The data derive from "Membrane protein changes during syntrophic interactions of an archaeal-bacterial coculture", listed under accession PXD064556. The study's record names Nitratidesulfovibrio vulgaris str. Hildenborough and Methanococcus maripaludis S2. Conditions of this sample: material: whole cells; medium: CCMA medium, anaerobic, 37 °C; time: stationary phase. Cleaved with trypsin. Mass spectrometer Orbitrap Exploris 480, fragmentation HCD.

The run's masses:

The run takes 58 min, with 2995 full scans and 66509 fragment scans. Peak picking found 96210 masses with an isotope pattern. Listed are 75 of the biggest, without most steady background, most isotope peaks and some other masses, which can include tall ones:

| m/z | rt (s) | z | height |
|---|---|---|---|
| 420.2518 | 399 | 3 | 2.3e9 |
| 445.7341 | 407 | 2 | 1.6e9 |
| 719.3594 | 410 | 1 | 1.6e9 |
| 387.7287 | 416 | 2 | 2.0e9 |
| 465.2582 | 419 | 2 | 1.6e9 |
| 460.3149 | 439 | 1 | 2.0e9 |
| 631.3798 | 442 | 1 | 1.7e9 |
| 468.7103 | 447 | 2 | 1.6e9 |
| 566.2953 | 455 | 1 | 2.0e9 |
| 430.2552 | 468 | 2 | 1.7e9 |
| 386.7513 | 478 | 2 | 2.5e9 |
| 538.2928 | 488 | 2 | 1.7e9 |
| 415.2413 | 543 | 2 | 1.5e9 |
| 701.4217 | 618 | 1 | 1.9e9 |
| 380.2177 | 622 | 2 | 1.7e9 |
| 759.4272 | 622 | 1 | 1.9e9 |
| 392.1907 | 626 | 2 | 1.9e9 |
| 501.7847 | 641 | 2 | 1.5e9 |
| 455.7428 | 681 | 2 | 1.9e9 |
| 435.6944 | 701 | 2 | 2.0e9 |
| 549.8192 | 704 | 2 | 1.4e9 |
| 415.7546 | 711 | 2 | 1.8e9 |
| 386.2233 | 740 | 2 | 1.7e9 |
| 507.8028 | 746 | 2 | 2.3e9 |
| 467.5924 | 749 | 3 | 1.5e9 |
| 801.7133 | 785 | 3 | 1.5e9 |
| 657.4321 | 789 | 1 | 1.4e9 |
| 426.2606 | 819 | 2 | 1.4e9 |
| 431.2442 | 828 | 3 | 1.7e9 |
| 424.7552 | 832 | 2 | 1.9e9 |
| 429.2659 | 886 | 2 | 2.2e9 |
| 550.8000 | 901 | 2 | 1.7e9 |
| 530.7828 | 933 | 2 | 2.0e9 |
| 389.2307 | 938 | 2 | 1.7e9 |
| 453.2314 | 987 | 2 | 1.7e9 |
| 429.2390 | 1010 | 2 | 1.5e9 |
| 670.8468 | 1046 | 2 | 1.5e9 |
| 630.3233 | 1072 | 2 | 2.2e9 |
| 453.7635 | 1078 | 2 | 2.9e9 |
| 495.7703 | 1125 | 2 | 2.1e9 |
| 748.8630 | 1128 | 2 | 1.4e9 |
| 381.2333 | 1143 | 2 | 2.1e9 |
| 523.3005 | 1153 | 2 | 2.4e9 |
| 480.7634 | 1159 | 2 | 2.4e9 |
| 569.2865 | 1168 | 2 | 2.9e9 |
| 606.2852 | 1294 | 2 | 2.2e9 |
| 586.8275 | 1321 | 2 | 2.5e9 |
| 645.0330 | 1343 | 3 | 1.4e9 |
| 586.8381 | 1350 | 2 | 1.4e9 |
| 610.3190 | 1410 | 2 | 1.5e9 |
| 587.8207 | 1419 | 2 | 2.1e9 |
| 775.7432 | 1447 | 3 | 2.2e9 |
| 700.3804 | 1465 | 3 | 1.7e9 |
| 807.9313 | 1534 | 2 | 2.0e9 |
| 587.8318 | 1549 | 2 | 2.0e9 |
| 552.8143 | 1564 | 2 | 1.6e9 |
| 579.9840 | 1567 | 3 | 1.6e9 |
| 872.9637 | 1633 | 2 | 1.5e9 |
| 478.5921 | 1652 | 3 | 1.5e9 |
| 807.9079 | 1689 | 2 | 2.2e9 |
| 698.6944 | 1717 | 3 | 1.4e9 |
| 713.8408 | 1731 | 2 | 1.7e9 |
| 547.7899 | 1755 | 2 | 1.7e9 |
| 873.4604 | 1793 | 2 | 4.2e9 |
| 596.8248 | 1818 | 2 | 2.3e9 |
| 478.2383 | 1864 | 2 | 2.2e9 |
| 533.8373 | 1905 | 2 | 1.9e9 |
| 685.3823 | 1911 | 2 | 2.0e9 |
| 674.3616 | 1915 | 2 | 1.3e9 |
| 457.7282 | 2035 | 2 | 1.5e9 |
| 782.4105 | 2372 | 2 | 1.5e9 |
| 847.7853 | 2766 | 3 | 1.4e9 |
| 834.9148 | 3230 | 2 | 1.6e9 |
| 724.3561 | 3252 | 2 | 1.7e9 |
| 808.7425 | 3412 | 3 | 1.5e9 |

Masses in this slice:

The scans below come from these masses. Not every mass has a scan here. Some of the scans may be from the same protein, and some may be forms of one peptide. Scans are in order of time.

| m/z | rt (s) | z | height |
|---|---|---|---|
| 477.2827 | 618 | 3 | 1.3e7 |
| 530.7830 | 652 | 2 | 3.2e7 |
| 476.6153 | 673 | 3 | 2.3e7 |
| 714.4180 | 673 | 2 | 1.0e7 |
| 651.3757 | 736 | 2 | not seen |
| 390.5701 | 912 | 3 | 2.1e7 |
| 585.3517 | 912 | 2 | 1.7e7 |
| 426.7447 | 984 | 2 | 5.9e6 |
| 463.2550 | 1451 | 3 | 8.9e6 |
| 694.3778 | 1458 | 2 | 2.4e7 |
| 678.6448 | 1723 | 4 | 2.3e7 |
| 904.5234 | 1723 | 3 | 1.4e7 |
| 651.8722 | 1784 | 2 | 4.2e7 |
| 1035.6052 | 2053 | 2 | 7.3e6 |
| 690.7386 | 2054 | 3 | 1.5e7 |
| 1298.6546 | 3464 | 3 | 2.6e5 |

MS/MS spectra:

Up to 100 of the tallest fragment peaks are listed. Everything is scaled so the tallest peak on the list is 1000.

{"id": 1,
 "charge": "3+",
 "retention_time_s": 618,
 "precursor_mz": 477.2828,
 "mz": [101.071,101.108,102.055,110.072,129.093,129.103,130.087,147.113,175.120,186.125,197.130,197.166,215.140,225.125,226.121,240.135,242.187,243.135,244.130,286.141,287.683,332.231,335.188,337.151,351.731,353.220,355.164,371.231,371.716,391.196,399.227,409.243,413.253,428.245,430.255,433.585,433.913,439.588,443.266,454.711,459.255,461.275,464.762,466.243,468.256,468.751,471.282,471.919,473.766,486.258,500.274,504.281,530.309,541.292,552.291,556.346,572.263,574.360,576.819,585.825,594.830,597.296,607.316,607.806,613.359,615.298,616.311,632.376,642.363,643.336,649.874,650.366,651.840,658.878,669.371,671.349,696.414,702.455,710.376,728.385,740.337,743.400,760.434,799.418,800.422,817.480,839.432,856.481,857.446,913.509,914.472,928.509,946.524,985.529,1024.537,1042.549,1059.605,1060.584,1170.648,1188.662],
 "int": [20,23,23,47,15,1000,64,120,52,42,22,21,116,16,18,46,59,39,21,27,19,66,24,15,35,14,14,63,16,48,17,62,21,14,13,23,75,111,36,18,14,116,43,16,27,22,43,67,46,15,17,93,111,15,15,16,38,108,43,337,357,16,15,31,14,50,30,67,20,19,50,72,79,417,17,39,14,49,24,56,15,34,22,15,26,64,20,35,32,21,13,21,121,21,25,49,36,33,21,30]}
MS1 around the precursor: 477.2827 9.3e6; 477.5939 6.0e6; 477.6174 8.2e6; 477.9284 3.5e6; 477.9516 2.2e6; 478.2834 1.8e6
Explained peaks: K immonium = 101.108; E immonium = 102.055; y1-H2O+ = 129.103; y1-NH3+ = 130.087; y1+ = 147.113; int GK = 186.125; int EI-CO = 215.140; int EI-H2O = 225.125; b2+ = 242.187; int EI = 243.135; int DK = 244.130; y5++ = 287.683; y3+ = 332.231; y6++ = 351.731; b3-H2O+ = 353.220; b3+ = 371.231; y7++ = 409.243; y11+++ = 439.588; y4-H2O+ = 443.266; y4+ = 461.275; y8-H2O++ = 464.762; parent-H2O+++ = 471.282; y8++ = 473.766; int IEDK = 486.258; int KEIE = 500.274; y9++ = 530.309; b9-NH3++ = 541.292; y5-H2O+ = 556.346; y5+ = 574.360; y10-H2O++ = 585.825; y10++ = 594.830; b5+ = 613.359; b11++ = 642.363; y11-H2O++ = 649.874; y11-NH3++ = 650.366; y11++ = 658.878; y6+ = 702.455; b6-H2O+ = 710.376; b6+ = 728.385; y7+ = 817.480; b7+ = 856.481; y8-H2O+ = 928.509; y8+ = 946.524; y9+ = 1059.605; y10-H2O+ = 1170.648; y10+ = 1188.662
Candidate sequences:
* IKEIEDKIEGKK	0.99
Source protein: DUF22 domain-containing protein (MMP1047, Q6LYE4, Methanococcus maripaludis)
Likely also present: KAQEDVQKLTDR [z=3] - y1+ = 175.120; y3+ = 391.196; y4+ = 504.281; y5+ = 632.376; y6+ = 760.434

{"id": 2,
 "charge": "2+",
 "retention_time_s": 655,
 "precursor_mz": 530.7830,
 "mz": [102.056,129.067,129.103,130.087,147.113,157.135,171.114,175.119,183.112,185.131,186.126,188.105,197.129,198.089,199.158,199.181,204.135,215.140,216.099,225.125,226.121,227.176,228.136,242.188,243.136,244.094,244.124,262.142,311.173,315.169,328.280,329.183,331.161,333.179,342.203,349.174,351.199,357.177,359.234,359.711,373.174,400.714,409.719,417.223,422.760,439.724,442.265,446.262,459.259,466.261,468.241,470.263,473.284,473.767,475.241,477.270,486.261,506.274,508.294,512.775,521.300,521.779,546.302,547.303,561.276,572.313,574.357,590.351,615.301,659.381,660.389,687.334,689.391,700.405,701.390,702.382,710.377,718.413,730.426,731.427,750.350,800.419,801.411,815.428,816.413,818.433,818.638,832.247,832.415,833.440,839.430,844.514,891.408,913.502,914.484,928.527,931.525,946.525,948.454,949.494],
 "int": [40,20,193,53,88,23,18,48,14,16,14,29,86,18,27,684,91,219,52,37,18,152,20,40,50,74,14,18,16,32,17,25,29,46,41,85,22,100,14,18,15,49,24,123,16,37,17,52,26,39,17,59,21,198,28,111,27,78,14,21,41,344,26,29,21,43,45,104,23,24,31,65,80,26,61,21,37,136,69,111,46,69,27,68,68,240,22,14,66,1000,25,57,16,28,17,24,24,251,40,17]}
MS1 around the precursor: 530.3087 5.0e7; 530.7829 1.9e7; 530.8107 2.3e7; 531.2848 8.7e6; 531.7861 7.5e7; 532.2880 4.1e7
Explained peaks: a1+ = 102.056; y1-H2O+ = 129.103; y1-NH3+ = 130.087; y1+ = 147.113; y2-H2O+ = 186.126; y2+ = 204.135; a2+ = 215.140; b2-H2O+ = 225.125; b2+ = 243.136; y3-H2O+ = 315.169; y3+ = 333.179; int EDK = 373.174; y7-H2O++ = 400.714; y7++ = 409.719; y4+ = 446.262; y8++ = 466.261; int IEDK = 486.261; parent-H2O++ = 521.779; y5+ = 574.357; b5+ = 615.301; y6+ = 689.391; b6-H2O+ = 710.377; y7-H2O+ = 800.419; y7-NH3+ = 801.411; y7+ = 818.433; b7-H2O+ = 839.430; y8-H2O+ = 913.502; y8-NH3+ = 914.484; y8+ = 931.525
Candidate sequences:
* EIEDKIEGK	0.99
Source protein: DUF22 domain-containing protein (MMP1047, Q6LYE4, Methanococcus maripaludis)

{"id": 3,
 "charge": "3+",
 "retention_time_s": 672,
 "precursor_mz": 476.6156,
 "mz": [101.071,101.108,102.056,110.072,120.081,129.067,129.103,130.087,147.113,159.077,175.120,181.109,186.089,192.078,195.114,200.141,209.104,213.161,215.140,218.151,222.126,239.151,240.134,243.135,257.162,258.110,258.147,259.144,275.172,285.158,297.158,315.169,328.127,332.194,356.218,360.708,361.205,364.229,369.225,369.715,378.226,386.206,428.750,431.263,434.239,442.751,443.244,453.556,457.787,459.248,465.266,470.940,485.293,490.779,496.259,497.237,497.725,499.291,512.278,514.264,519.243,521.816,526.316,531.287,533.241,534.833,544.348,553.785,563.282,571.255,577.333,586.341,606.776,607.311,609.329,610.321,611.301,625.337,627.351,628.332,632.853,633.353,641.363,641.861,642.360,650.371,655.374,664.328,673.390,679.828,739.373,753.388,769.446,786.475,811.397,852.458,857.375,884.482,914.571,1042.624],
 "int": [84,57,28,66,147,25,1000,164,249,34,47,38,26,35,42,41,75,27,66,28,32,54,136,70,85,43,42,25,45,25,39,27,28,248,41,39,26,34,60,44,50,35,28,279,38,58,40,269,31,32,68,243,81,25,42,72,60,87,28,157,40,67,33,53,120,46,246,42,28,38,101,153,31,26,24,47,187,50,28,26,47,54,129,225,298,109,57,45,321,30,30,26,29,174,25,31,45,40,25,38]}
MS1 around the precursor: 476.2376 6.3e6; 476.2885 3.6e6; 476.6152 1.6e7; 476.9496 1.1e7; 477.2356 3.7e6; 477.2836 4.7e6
Explained peaks: Q immonium = 101.071; a1+ = 101.108; E immonium = 102.056; int GA = 129.067; y1-H2O+ = 129.103; y1-NH3+ = 130.087; y1+ = 147.113; int GQ = 186.089; int AK = 200.141; int IV = 213.161; int LE-CO = 215.140; b2-H2O+ = 239.151; b2-NH3+ = 240.134; int LE = 243.135; b2+ = 257.162; int QE = 258.110; y2-NH3+ = 258.147; y2+ = 275.172; int VGQ = 285.158; y3-NH3+ = 315.169; y3+ = 332.194; int LEI = 356.218; b7-NH3++ = 369.715; b7++ = 378.226; b3+ = 386.206; y4+ = 431.263; b8-NH3++ = 434.239; b8++ = 442.751; y8++ = 457.787; parent-NH3+++ = 470.940; b9-NH3++ = 490.779; b5-H2O+ = 496.259; b5-NH3+ = 497.237; b9++ = 499.291; b5+ = 514.264; y10++ = 521.816; y5+ = 544.348; b11++ = 577.333; y11++ = 586.341; b6-NH3+ = 625.337; b12-NH3++ = 632.853; b12-NH3++ 13C = 633.353; b12++ = 641.363; y12-NH3++ = 641.861; b6+ = 642.360; y12++ = 650.371; y6-H2O+ = 655.374; y6+ = 673.390; y7-NH3+ = 769.446; y7+ = 786.475; b8+ = 884.482; y8+ = 914.571; y10+ = 1042.624
Candidate sequences:
* KQEGAKLEIVGQK	0.99
Source protein: DUF22 domain-containing protein (MMP1047, Q6LYE4, Methanococcus maripaludis)

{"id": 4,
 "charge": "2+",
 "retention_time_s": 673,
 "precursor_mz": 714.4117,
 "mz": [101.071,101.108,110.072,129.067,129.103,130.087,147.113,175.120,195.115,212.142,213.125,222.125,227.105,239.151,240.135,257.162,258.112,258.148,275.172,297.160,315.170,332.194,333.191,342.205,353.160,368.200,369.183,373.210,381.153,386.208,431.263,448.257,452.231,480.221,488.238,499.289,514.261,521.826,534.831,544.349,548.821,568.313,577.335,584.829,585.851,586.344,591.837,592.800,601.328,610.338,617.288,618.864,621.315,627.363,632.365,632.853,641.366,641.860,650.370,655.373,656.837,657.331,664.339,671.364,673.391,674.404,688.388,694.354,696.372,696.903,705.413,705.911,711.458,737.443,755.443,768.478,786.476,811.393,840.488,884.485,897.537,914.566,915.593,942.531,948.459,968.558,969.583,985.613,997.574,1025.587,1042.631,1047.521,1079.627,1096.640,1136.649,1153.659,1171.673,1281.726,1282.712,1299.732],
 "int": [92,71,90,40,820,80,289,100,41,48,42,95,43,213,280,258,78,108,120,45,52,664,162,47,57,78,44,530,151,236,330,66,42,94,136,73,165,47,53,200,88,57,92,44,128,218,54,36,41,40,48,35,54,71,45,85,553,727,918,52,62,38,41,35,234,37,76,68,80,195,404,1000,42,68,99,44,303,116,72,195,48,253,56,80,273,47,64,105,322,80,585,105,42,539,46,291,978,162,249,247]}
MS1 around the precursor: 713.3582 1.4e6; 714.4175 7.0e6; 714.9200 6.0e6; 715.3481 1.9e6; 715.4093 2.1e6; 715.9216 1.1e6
Same neutral mass as scan 3, in a different charge state and at about the same time. The peaks in common include that scan's y4+, y5+, y6+, y7+, y8+, y10+, y11++ and y12++.
Explained peaks: Q immonium = 101.071; a1+ = 101.108; int GA = 129.067; y1-H2O+ = 129.103; y1-NH3+ = 130.087; y1+ = 147.113; b2-H2O+ = 239.151; b2-NH3+ = 240.135; b2+ = 257.162; int QE = 258.112; y2-NH3+ = 258.148; y2+ = 275.172; y3-NH3+ = 315.170; y3+ = 332.194; int EIV = 342.205; b3-NH3+ = 369.183; b3+ = 386.208; y4+ = 431.263; b9++ = 499.289; b5+ = 514.261; y5+ = 544.349; b10++ = 548.821; b11++ = 577.335; y11++ = 586.344; b12-H2O++ = 632.365; b12-NH3++ = 632.853; b12++ = 641.366; y12-NH3++ = 641.860; y12++ = 650.370; y6-H2O+ = 655.373; y6+ = 673.391; parent-H2O++ = 705.413; parent-NH3++ = 705.911; b7+ = 755.443; y7+ = 786.476; b8+ = 884.485; y8-NH3+ = 897.537; y8+ = 914.566; a9+ = 969.583; y9+ = 985.613; b9+ = 997.574; y10+ = 1042.631; b10+ = 1096.640; b11+ = 1153.659; y11+ = 1171.673; b12+ = 1281.726; y12-NH3+ = 1282.712; y12+ = 1299.732
Candidate sequences:
* KQEGAKLEIVGQK	0.90
Source protein: DUF22 domain-containing protein (MMP1047, Q6LYE4, Methanococcus maripaludis)
Likely also present: DAGHVHFTDTTAR [z=2] - y1+ = 175.120; b4+ = 381.153; b5+ = 480.221; y7+ = 811.393; y8+ = 948.459; y9+ = 1047.521

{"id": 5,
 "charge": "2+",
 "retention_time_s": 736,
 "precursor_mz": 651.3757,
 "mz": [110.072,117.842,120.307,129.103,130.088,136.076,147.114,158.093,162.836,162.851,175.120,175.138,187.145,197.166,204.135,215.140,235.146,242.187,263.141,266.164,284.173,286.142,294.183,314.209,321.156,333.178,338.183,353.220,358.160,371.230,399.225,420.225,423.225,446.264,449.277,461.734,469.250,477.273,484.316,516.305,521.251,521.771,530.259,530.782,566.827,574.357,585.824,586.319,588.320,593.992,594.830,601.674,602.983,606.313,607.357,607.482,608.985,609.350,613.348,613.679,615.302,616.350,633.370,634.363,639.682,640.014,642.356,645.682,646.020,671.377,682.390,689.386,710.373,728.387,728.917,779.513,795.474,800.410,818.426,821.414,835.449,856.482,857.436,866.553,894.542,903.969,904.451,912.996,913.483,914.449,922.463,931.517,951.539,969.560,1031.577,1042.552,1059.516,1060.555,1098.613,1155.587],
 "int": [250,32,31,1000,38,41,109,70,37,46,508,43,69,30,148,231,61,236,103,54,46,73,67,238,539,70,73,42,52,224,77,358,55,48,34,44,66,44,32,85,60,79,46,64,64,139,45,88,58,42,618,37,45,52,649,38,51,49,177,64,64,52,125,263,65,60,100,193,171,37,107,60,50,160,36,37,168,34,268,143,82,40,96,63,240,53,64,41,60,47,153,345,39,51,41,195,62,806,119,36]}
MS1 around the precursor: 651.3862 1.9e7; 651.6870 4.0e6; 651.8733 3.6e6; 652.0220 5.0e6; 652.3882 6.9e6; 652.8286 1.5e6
Against scan 1, this peptide measures about 128.09 Da lighter. Recurring here: that scan's b2+, b3+, b6+, b7+ and y1+. Moved by the same mass: that scan's y3+ to 204.135 (y2+ here), y4+ to 333.178 (y3+ here), y5+ to 446.264 (y4+ here), y6+ to 574.357 (y5+ here), y7+ to 689.386 (y6+ here).
Explained peaks: y1-H2O+ = 129.103; y1-NH3+ = 130.088; y1+ = 147.114; y2+ = 204.135; b2+ = 242.187; y3+ = 333.178; b3-H2O+ = 353.220; int IED = 358.160; b3+ = 371.230; b7-NH3++ = 420.225; y4+ = 446.264; b4+ = 484.316; y9-H2O++ = 521.771; y9++ = 530.782; y5+ = 574.357; y10-H2O++ = 585.824; y10-NH3++ = 586.319; y10++ = 594.830; y6-H2O+ = 671.377; y6+ = 689.386; b6-H2O+ = 710.373; b6+ = 728.387; y7-H2O+ = 800.410; y7+ = 818.426; b7+ = 856.482; y8+ = 931.517; b8+ = 969.560; y9-H2O+ = 1042.552; y9+ = 1060.555; b9+ = 1098.613
Candidate sequences:
* IKEIEDKIEGK	0.99
Source protein: DUF22 domain-containing protein (MMP1047, Q6LYE4, Methanococcus maripaludis)

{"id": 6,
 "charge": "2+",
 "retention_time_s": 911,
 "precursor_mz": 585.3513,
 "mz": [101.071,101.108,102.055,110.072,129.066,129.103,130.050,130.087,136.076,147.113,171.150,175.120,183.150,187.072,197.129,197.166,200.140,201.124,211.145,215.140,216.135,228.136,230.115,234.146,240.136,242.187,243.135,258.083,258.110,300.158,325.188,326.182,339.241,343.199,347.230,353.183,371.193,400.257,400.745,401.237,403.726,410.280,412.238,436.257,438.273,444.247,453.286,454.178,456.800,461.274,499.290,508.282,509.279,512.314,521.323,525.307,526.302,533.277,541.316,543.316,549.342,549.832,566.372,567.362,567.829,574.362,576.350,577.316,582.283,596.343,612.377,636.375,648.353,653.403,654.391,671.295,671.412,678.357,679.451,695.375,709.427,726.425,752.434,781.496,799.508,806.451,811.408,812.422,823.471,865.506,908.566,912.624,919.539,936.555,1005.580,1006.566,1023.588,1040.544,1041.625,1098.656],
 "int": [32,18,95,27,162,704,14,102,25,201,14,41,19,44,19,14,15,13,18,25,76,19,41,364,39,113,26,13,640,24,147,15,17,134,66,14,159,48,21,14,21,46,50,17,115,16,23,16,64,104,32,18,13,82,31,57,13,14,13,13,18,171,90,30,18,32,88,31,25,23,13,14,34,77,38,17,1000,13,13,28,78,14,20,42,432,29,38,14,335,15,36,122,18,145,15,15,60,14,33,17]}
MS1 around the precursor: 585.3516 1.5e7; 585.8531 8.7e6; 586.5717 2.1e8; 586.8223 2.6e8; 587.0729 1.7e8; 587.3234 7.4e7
Explained peaks: a2+ = 101.071; K immonium = 101.108; E immonium = 102.055; b2+ = 129.066; y1-H2O+ = 129.103; y1-NH3+ = 130.087; y1+ = 147.113; int PI-CO = 183.150; int GE = 187.072; int IN-CO = 200.140; int IS = 201.124; int PI = 211.145; int EI-CO = 215.140; y2-H2O+ = 216.135; int IN = 228.136; a3+ = 230.115; y2+ = 234.146; int IK = 242.187; int EI = 243.135; b3+ = 258.110; int GEI = 300.158; int PIN = 325.188; int IKP = 339.241; a4+ = 343.199; y3+ = 347.230; b4-H2O+ = 353.183; b4+ = 371.193; y7++ = 400.257; b8-NH3++ = 403.726; b8++ = 412.238; int PINI = 438.273; y4-NH3+ = 444.247; int KPIN = 453.286; y8++ = 456.800; y4+ = 461.274; b5+ = 499.290; y9-H2O++ = 512.314; y9++ = 521.323; int PINIS = 525.307; y10-NH3++ = 541.316; y10++ = 549.832; y5+ = 574.362; parent-H2O++ = 576.350; b6+ = 596.343; y6-H2O+ = 653.403; y6-NH3+ = 654.391; y6+ = 671.412; b7+ = 709.427; y7-H2O+ = 781.496; y7+ = 799.508; b8-NH3+ = 806.451; b8+ = 823.471; a9+ = 908.566; b9+ = 936.555; b10-H2O+ = 1005.580; b10-NH3+ = 1006.566; b10+ = 1023.588; y9+ = 1041.625; y10+ = 1098.656
Candidate sequences:
* AGEIKPINISK	0.99
Source protein: DUF22 domain-containing protein (MMP1047, Q6LYE4, Methanococcus maripaludis)

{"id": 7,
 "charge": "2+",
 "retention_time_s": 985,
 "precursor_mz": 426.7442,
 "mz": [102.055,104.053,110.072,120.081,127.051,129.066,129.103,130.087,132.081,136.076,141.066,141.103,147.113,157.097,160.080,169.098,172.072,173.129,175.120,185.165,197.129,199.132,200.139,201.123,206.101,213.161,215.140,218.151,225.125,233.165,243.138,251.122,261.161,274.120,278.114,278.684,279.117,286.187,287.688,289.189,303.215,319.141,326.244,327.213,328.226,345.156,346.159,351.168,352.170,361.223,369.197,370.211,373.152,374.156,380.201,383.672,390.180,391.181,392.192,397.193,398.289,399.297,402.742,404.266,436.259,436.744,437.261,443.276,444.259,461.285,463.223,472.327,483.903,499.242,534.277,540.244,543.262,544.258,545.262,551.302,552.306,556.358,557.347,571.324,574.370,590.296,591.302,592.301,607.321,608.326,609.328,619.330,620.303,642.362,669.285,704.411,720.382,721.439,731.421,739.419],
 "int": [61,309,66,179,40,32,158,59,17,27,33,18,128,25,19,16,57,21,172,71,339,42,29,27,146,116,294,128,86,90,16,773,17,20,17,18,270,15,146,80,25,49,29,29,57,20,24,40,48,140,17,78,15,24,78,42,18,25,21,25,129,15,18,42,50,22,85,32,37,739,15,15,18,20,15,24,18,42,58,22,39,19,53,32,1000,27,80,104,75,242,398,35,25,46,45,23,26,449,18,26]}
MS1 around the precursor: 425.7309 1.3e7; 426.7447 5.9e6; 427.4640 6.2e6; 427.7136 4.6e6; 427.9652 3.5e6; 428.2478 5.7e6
Explained peaks: no assignments
Candidate sequences: unidentified

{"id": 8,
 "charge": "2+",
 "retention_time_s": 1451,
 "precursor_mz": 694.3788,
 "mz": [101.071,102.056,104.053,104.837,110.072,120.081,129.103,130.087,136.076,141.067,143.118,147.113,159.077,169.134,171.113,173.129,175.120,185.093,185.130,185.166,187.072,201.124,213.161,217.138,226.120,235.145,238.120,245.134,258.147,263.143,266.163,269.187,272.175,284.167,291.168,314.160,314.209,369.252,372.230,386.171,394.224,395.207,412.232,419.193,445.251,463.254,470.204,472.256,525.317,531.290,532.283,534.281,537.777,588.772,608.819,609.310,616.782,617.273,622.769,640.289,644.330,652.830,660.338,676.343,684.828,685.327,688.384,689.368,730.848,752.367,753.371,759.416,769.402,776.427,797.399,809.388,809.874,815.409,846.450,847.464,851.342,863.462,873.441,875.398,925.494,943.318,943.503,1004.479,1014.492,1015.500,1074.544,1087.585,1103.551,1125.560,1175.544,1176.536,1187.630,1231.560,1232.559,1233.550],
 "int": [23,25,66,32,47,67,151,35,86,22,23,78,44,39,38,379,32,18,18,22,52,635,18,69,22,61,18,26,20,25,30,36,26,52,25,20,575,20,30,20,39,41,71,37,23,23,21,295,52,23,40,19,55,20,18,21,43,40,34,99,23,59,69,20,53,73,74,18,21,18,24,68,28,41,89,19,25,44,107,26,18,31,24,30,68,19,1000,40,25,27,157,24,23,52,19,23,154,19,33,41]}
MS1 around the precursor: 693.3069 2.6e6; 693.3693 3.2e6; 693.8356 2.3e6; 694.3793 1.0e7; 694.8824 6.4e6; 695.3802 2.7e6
Explained peaks: Q immonium = 101.071; M immonium = 104.053; H immonium = 110.072; y1-H2O+ = 129.103; y1-NH3+ = 130.087; Y immonium = 136.076; int SA-H2O = 141.067; y1+ = 147.113; int SA = 159.077; a2+ = 173.129; int PS = 185.093; int VL-CO = 185.166; b2+ = 201.124; int VL = 213.161; int LM-CO = 217.138; int LM = 245.134; y2-H2O+ = 266.163; b3+ = 314.209; y3-H2O+ = 394.224; y3-NH3+ = 395.207; y3+ = 412.232; int PSAY = 419.193; b4+ = 445.251; y8-H2O++ = 463.254; y8++ = 472.256; y4+ = 525.317; y9++ = 537.777; int PSAYIQ = 660.338; y5+ = 688.384; y6+ = 759.416; y7+ = 846.450; y8-H2O+ = 925.494; y8+ = 943.503; y9+ = 1074.544; y10+ = 1187.630
Candidate sequences:
* TVLMPSAYIQHK	0.99
Source protein: DUF22 domain-containing protein (MMP1047, Q6LYE4, Methanococcus maripaludis)

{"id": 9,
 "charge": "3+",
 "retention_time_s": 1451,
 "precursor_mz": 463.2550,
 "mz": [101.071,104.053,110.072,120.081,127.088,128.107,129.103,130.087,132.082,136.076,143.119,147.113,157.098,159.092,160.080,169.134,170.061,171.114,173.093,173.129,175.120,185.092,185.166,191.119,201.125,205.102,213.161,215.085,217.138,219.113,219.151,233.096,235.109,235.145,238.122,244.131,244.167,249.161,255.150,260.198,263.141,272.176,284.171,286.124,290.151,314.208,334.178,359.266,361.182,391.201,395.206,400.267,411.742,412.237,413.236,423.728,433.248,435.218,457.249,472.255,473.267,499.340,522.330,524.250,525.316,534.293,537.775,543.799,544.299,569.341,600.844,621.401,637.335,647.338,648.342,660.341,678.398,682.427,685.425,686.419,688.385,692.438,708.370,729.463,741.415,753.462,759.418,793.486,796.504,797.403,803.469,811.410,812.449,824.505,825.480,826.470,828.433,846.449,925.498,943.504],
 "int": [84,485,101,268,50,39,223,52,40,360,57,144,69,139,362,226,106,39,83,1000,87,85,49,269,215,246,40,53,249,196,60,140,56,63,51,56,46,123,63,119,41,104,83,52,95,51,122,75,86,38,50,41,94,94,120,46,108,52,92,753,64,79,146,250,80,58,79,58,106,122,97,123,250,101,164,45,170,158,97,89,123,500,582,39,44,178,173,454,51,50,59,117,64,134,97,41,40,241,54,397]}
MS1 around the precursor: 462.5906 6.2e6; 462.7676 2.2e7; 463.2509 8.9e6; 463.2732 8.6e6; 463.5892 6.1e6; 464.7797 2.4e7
The same neutral mass as scan 8, at another charge and at about the same time. The peaks in common include that scan's y3+, y4+, y5+, y6+, y7+, y8+, y8++ and y9++.
Explained peaks: Q immonium = 101.071; M immonium = 104.053; H immonium = 110.072; y1-H2O+ = 129.103; y1-NH3+ = 130.087; Y immonium = 136.076; y1+ = 147.113; a2+ = 173.129; b2+ = 201.125; y2+ = 284.171; b3+ = 314.208; y3-NH3+ = 395.206; y3+ = 412.237; y7++ = 423.728; parent-H2O+++ = 457.249; y8++ = 472.255; y4+ = 525.316; y9++ = 537.775; int PSAYIQ = 660.341; y5+ = 688.385; y6+ = 759.418; y7-H2O+ = 828.433; y7+ = 846.449; y8-H2O+ = 925.498; y8+ = 943.504
Candidate sequences:
* TVLMPSAYIQHK	0.99
Source protein: DUF22 domain-containing protein (MMP1047, Q6LYE4, Methanococcus maripaludis)
Likely also present: MTAVYVLK [z=2] - b2+ = 233.096; y2+ = 260.198; y3+ = 359.266; y4+ = 522.330; y5+ = 621.401; y6+ = 692.438; y7+ = 793.486

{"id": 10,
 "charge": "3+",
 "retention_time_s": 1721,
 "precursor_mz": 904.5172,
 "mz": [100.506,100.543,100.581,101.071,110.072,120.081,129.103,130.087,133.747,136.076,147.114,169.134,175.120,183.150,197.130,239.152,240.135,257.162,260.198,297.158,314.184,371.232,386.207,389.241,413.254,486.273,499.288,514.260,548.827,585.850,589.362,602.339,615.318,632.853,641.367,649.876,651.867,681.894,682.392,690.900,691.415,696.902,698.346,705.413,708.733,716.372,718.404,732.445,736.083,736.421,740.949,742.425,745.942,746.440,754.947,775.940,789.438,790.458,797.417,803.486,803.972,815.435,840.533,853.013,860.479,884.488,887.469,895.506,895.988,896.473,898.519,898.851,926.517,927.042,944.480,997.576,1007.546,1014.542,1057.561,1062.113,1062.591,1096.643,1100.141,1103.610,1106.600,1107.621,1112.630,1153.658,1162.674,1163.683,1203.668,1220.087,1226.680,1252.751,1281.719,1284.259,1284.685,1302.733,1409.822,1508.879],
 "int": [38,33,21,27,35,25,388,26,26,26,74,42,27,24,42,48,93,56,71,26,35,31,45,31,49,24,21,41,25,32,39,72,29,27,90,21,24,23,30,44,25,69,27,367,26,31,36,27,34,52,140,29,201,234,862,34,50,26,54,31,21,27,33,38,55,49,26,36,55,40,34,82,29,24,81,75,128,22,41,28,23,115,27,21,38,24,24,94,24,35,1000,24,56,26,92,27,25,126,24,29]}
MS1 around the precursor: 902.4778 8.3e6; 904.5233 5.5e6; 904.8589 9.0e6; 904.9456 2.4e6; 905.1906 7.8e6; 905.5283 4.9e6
Compared with scan 3, this peptide measures about 1283.70 Da heavier. The peaks in common include scan 3's b2+, b3+, b5+, b8+, b9++, b12++ and y1+. Moved by the same mass, divided by the ion's charge: that scan's y10++ to 1163.683 (y22++ here).
Explained peaks: Q immonium = 101.071; F immonium = 120.081; y1-H2O+ = 129.103; y1-NH3+ = 130.087; y1+ = 147.114; int VP-CO = 169.134; int VP = 197.130; b2-H2O+ = 239.152; b2-NH3+ = 240.135; b2+ = 257.162; y2+ = 260.198; int GQK = 314.184; y3-H2O+ = 371.232; b3+ = 386.207; y3+ = 389.241; int VGQK = 413.254; a5+ = 486.273; b9++ = 499.288; b5+ = 514.260; b10++ = 548.827; y5+ = 589.362; y11++ = 602.339; int PVFAAE = 615.318; b12-NH3++ = 632.853; b12++ = 641.367; y12++ = 651.867; b13-NH3++ = 696.902; b13++ = 705.413; y6+ = 718.404; b14-H2O++ = 745.942; b14-NH3++ = 746.440; b14++ = 754.947; y7+ = 789.438; b15++ = 803.486; b16++ = 853.013; y8+ = 860.479; b8+ = 884.488; parent-H2O+++ = 898.519; parent-NH3+++ = 898.851; b9+ = 997.576; y9+ = 1007.546; b20++ = 1062.113; b10+ = 1096.643; b21-H2O++ = 1103.610; y10+ = 1106.600; b21++ = 1112.630; b11+ = 1153.658; y22++ = 1163.683; y11+ = 1203.668; b23++ = 1226.680; b12+ = 1281.719; y12+ = 1302.733; b13+ = 1409.822; b14+ = 1508.879
Candidate sequences:
* KQEGAKLEIVGQKVPVFAAETVEIK	0.99
Source protein: DUF22 domain-containing protein (MMP1047, Q6LYE4, Methanococcus maripaludis)

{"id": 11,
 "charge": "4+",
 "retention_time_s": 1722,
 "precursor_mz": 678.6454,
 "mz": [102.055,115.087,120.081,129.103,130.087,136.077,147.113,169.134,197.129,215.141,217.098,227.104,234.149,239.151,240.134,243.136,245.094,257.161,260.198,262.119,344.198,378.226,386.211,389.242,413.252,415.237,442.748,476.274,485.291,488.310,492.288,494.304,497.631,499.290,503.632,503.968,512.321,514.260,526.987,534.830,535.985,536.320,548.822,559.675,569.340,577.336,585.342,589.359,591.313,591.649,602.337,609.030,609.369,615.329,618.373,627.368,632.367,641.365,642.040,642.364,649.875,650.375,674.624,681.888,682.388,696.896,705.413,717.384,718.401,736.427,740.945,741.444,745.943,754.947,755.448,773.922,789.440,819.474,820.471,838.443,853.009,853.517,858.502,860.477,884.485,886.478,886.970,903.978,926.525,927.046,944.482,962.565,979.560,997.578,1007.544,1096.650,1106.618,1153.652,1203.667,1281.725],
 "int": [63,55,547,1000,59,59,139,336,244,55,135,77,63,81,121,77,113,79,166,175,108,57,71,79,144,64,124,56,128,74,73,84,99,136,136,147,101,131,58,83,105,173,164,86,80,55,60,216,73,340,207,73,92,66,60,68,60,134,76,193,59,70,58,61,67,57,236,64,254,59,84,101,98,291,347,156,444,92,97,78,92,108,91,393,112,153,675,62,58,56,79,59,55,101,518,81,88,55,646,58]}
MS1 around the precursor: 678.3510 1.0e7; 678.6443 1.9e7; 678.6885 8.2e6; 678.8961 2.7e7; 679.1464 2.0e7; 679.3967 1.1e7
Same neutral mass as scan 10, in a different charge state and at about the same time. The peaks in common include scan 10's y5+, y6+, y7+, y8+, y9+, y10+, y11+ and y11++.
Explained peaks: E immonium = 102.055; F immonium = 120.081; y1-H2O+ = 129.103; y1-NH3+ = 130.087; y1+ = 147.113; int VP-CO = 169.134; int VP = 197.129; int LE-CO = 215.141; b2-H2O+ = 239.151; b2-NH3+ = 240.134; int LE = 243.136; b2+ = 257.161; y2+ = 260.198; int PVF = 344.198; b7++ = 378.226; y3+ = 389.242; int VGQK = 413.252; int PVFA = 415.237; b8++ = 442.748; y4+ = 488.310; b9++ = 499.290; b14+++ = 503.632; b14+++ 13C = 503.968; b5+ = 514.260; b15+++ = 535.985; b15+++ 13C = 536.320; b10++ = 548.822; b11++ = 577.336; y5+ = 589.359; y11++ = 602.337; b12-H2O++ = 632.367; b12++ = 641.365; b6+ = 642.364; b13-NH3++ = 696.896; b13++ = 705.413; y6+ = 718.401; b14-H2O++ = 745.943; b14++ = 754.947; b7+ = 755.448; y7+ = 789.440; b16++ = 853.009; b16++ 13C = 853.517; y8+ = 860.477; b8+ = 884.485; b9-H2O+ = 979.560; b9+ = 997.578; y9+ = 1007.544; b10+ = 1096.650; y10+ = 1106.618; b11+ = 1153.652; y11+ = 1203.667; b12+ = 1281.725
Candidate sequences:
* KQEGAKLEIVGQKVPVFAAETVEIK	0.99
Source protein: DUF22 domain-containing protein (MMP1047, Q6LYE4, Methanococcus maripaludis)

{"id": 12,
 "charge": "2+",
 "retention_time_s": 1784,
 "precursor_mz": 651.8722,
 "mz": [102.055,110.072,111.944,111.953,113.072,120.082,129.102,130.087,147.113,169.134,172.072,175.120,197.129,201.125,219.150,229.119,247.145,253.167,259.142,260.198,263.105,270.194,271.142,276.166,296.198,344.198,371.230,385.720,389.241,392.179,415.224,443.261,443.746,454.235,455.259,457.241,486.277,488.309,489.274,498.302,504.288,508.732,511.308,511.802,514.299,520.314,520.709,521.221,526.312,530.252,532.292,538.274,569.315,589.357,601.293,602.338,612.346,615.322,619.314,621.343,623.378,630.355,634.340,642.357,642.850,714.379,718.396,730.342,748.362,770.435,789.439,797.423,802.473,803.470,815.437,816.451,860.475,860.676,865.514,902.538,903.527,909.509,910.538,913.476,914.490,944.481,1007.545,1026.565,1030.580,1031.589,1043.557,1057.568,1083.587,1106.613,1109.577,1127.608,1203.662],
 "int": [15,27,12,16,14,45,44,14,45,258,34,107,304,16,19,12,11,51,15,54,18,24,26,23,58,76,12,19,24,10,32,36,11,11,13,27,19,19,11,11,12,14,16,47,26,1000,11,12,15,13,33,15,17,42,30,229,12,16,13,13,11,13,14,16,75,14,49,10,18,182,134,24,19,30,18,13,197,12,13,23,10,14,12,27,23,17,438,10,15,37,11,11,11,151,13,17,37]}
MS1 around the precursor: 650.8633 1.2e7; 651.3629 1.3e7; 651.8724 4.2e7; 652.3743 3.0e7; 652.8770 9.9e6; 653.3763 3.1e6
Against scan 10, the neutral mass is about 1408.80 Da lighter. Recurring here: scan 10's y5+, y6+, y7+, y8+, y9+, y10+, y11+ and y11++.
Explained peaks: E immonium = 102.055; F immonium = 120.082; y1-H2O+ = 129.102; y1-NH3+ = 130.087; y1+ = 147.113; a2+ = 169.134; b2+ = 197.129; int TV = 201.125; int VF-CO = 219.150; int VE = 229.119; int VF = 247.145; y2+ = 260.198; b3+ = 296.198; int PVF = 344.198; y3-H2O+ = 371.230; y3+ = 389.241; y4+ = 488.309; b5+ = 514.299; y5+ = 589.357; y11++ = 602.338; b7+ = 714.379; y6+ = 718.396; y7+ = 789.439; b8-H2O+ = 797.423; b8+ = 815.437; y8+ = 860.475; y9+ = 1007.545; y10+ = 1106.613; y11+ = 1203.662
Candidate sequences:
* VPVFAAETVEIK	0.99
Source protein: DUF22 domain-containing protein (MMP1047, Q6LYE4, Methanococcus maripaludis)

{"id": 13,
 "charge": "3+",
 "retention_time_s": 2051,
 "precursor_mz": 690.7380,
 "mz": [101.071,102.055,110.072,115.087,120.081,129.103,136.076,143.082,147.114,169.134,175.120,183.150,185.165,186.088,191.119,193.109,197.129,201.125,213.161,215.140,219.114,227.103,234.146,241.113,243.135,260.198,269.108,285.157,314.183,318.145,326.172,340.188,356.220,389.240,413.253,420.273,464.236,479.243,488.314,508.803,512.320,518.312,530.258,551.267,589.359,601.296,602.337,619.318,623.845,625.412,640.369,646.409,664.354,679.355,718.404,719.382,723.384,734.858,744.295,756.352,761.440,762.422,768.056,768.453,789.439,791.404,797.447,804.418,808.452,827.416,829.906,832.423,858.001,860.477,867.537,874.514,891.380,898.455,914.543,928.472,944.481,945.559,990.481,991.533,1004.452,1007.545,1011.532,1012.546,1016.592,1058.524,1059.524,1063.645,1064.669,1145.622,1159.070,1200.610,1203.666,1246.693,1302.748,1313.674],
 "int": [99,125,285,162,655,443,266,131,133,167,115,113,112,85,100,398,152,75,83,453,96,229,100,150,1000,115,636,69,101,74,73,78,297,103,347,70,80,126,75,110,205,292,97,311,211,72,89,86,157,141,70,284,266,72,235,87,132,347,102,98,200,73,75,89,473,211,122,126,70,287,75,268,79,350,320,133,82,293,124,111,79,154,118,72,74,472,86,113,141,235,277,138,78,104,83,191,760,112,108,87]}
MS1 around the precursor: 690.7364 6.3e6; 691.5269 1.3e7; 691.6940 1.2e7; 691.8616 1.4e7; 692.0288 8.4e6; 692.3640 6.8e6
Relative to scan 10, this peptide measures about 641.34 Da lighter. Shared peaks include that scan's y5+, y6+, y7+, y8+, y9+, y11+, y11++ and y12+. Moved by the same mass: that scan's b12+ to 640.369 (b6+ here), b14+ to 867.537 (b8+ here).
Explained peaks: Q immonium = 101.071; E immonium = 102.055; F immonium = 120.081; y1-H2O+ = 129.103; y1+ = 147.114; a2+ = 215.140; b2+ = 243.135; y2+ = 260.198; int VGQ = 285.157; int GQK = 314.183; b3+ = 356.220; y3+ = 389.240; int VGQK = 413.253; y4+ = 488.314; y5+ = 589.359; y11++ = 602.337; b6+ = 640.369; y6+ = 718.404; y7+ = 789.439; y15++ = 808.452; y16++ = 858.001; y8+ = 860.477; b8+ = 867.537; y17++ = 914.543; y9+ = 1007.545; b10+ = 1063.645; y11+ = 1203.666; y12+ = 1302.748
Candidate sequences:
* LEIVGQKVPVFAAETVEIK	0.99
Source protein: DUF22 domain-containing protein (MMP1047, Q6LYE4, Methanococcus maripaludis)
Likely also present: AAEDKFGLPEIAYISTESK [z=3] - b2+ = 143.082; y2+ = 234.146; y4+ = 464.236; y5+ = 551.267; y6+ = 664.354; y7+ = 827.416; b8+ = 832.423; y8+ = 898.455; b10+ = 1058.524

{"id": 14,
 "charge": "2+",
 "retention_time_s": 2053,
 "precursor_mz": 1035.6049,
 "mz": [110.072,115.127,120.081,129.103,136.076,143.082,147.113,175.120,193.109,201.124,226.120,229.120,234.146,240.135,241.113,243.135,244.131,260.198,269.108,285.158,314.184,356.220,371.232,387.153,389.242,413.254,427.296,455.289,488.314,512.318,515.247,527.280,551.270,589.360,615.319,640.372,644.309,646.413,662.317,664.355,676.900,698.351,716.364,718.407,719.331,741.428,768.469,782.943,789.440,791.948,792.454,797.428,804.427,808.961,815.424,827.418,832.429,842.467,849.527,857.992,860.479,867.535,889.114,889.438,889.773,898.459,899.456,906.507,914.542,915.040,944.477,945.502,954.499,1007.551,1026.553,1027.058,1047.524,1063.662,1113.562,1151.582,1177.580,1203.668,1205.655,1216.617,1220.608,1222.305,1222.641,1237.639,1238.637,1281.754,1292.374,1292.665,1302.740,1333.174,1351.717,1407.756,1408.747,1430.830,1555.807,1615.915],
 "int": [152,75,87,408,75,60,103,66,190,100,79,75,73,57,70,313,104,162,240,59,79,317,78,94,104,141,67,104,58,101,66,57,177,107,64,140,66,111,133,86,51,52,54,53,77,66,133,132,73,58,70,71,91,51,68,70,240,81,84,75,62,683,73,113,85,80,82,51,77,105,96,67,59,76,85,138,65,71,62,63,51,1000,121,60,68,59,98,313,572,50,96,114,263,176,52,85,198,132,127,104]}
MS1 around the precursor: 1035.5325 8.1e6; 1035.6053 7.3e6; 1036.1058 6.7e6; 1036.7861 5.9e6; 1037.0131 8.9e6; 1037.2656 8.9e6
The same neutral mass as scan 13, in a different charge state and at about the same time. Shared peaks include scan 13's y6+, y7+, y8+, y9+, y11+, y12+, y16++ and y17++.
Explained peaks: F immonium = 120.081; y1-H2O+ = 129.103; y1+ = 147.113; int TV = 201.124; int VE = 229.120; b2+ = 243.135; y2+ = 260.198; int VGQ = 285.158; int GQK = 314.184; b3+ = 356.220; y3-H2O+ = 371.232; y3+ = 389.242; int VGQK = 413.254; a4+ = 427.296; b4+ = 455.289; y4+ = 488.314; b5+ = 512.318; y5+ = 589.360; int PVFAAE = 615.319; b6+ = 640.372; b13++ = 676.900; y6+ = 718.407; b14++ = 741.428; b7+ = 768.469; b15-H2O++ = 782.943; y7+ = 789.440; b15++ = 791.948; b15++ 13C = 792.454; y8-H2O+ = 842.467; b8-H2O+ = 849.527; y16++ = 857.992; y8+ = 860.479; b8+ = 867.535; y17++ = 914.542; y17++ 13C = 915.040; y9+ = 1007.551; b10+ = 1063.662; y11+ = 1203.668; b12+ = 1281.754; y12+ = 1302.740; y13+ = 1430.830; y15+ = 1615.915
Candidate sequences:
* LEIVGQKVPVFAAETVEIK	0.99
Source protein: DUF22 domain-containing protein (MMP1047, Q6LYE4, Methanococcus maripaludis)
Likely also present: AAEDKFGLPEIAYISTESK [z=2] - b2+ = 143.082; y2+ = 234.146; b4+ = 387.153; b5+ = 515.247; y5+ = 551.270; b6+ = 662.317; y6+ = 664.355; y7+ = 827.418; b8+ = 832.429; y8+ = 898.459; y11+ = 1237.639

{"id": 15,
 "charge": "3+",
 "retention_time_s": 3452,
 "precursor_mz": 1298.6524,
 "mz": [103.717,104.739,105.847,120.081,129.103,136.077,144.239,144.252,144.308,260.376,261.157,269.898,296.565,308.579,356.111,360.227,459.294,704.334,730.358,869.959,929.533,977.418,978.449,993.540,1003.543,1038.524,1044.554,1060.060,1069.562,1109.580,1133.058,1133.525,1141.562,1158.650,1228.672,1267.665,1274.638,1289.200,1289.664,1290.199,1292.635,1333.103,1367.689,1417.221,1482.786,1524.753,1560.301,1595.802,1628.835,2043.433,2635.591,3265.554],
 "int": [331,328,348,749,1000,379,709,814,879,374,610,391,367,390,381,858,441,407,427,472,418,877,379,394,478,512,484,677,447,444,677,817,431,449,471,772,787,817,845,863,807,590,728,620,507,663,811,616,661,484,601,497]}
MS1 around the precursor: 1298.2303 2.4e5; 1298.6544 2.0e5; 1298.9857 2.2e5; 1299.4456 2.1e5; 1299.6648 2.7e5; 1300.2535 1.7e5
Explained peaks: no assignments
Candidate sequences: no reliable match

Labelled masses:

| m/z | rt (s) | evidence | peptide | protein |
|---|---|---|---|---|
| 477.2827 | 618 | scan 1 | IKEIEDKIEGKK | DUF22 domain-containing protein (Q6LYE4) |
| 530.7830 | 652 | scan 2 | EIEDKIEGK | DUF22 domain-containing protein (Q6LYE4) |
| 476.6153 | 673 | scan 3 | KQEGAKLEIVGQK | DUF22 domain-containing protein (Q6LYE4) |
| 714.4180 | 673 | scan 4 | KQEGAKLEIVGQK | DUF22 domain-containing protein (Q6LYE4) |
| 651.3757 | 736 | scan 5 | IKEIEDKIEGK | DUF22 domain-containing protein (Q6LYE4) |
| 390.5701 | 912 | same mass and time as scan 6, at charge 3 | AGEIKPINISK | DUF22 domain-containing protein (Q6LYE4) |
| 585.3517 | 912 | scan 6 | AGEIKPINISK | DUF22 domain-containing protein (Q6LYE4) |
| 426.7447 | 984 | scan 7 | unknown | - |
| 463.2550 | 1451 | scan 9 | TVLMPSAYIQHK | DUF22 domain-containing protein (Q6LYE4) |
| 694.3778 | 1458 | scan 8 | TVLMPSAYIQHK | DUF22 domain-containing protein (Q6LYE4) |
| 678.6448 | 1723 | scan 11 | KQEGAKLEIVGQKVPVFAAETVEIK | DUF22 domain-containing protein (Q6LYE4) |
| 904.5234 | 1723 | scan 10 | KQEGAKLEIVGQKVPVFAAETVEIK | DUF22 domain-containing protein (Q6LYE4) |
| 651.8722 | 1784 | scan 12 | VPVFAAETVEIK | DUF22 domain-containing protein (Q6LYE4) |
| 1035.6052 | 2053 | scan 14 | LEIVGQKVPVFAAETVEIK | DUF22 domain-containing protein (Q6LYE4) |
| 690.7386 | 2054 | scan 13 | LEIVGQKVPVFAAETVEIK | DUF22 domain-containing protein (Q6LYE4) |
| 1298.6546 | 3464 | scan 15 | unknown | - |

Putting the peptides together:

- Scans 1, 2, 3, 4, 5, 6, 8, 9, 10, 11, 12, 13 and 14: 9 peptides of DUF22 domain-containing protein (MMP1047, Q6LYE4, Methanococcus maripaludis). These scans cover residues 8-54 and 61-72 of its 121 residues.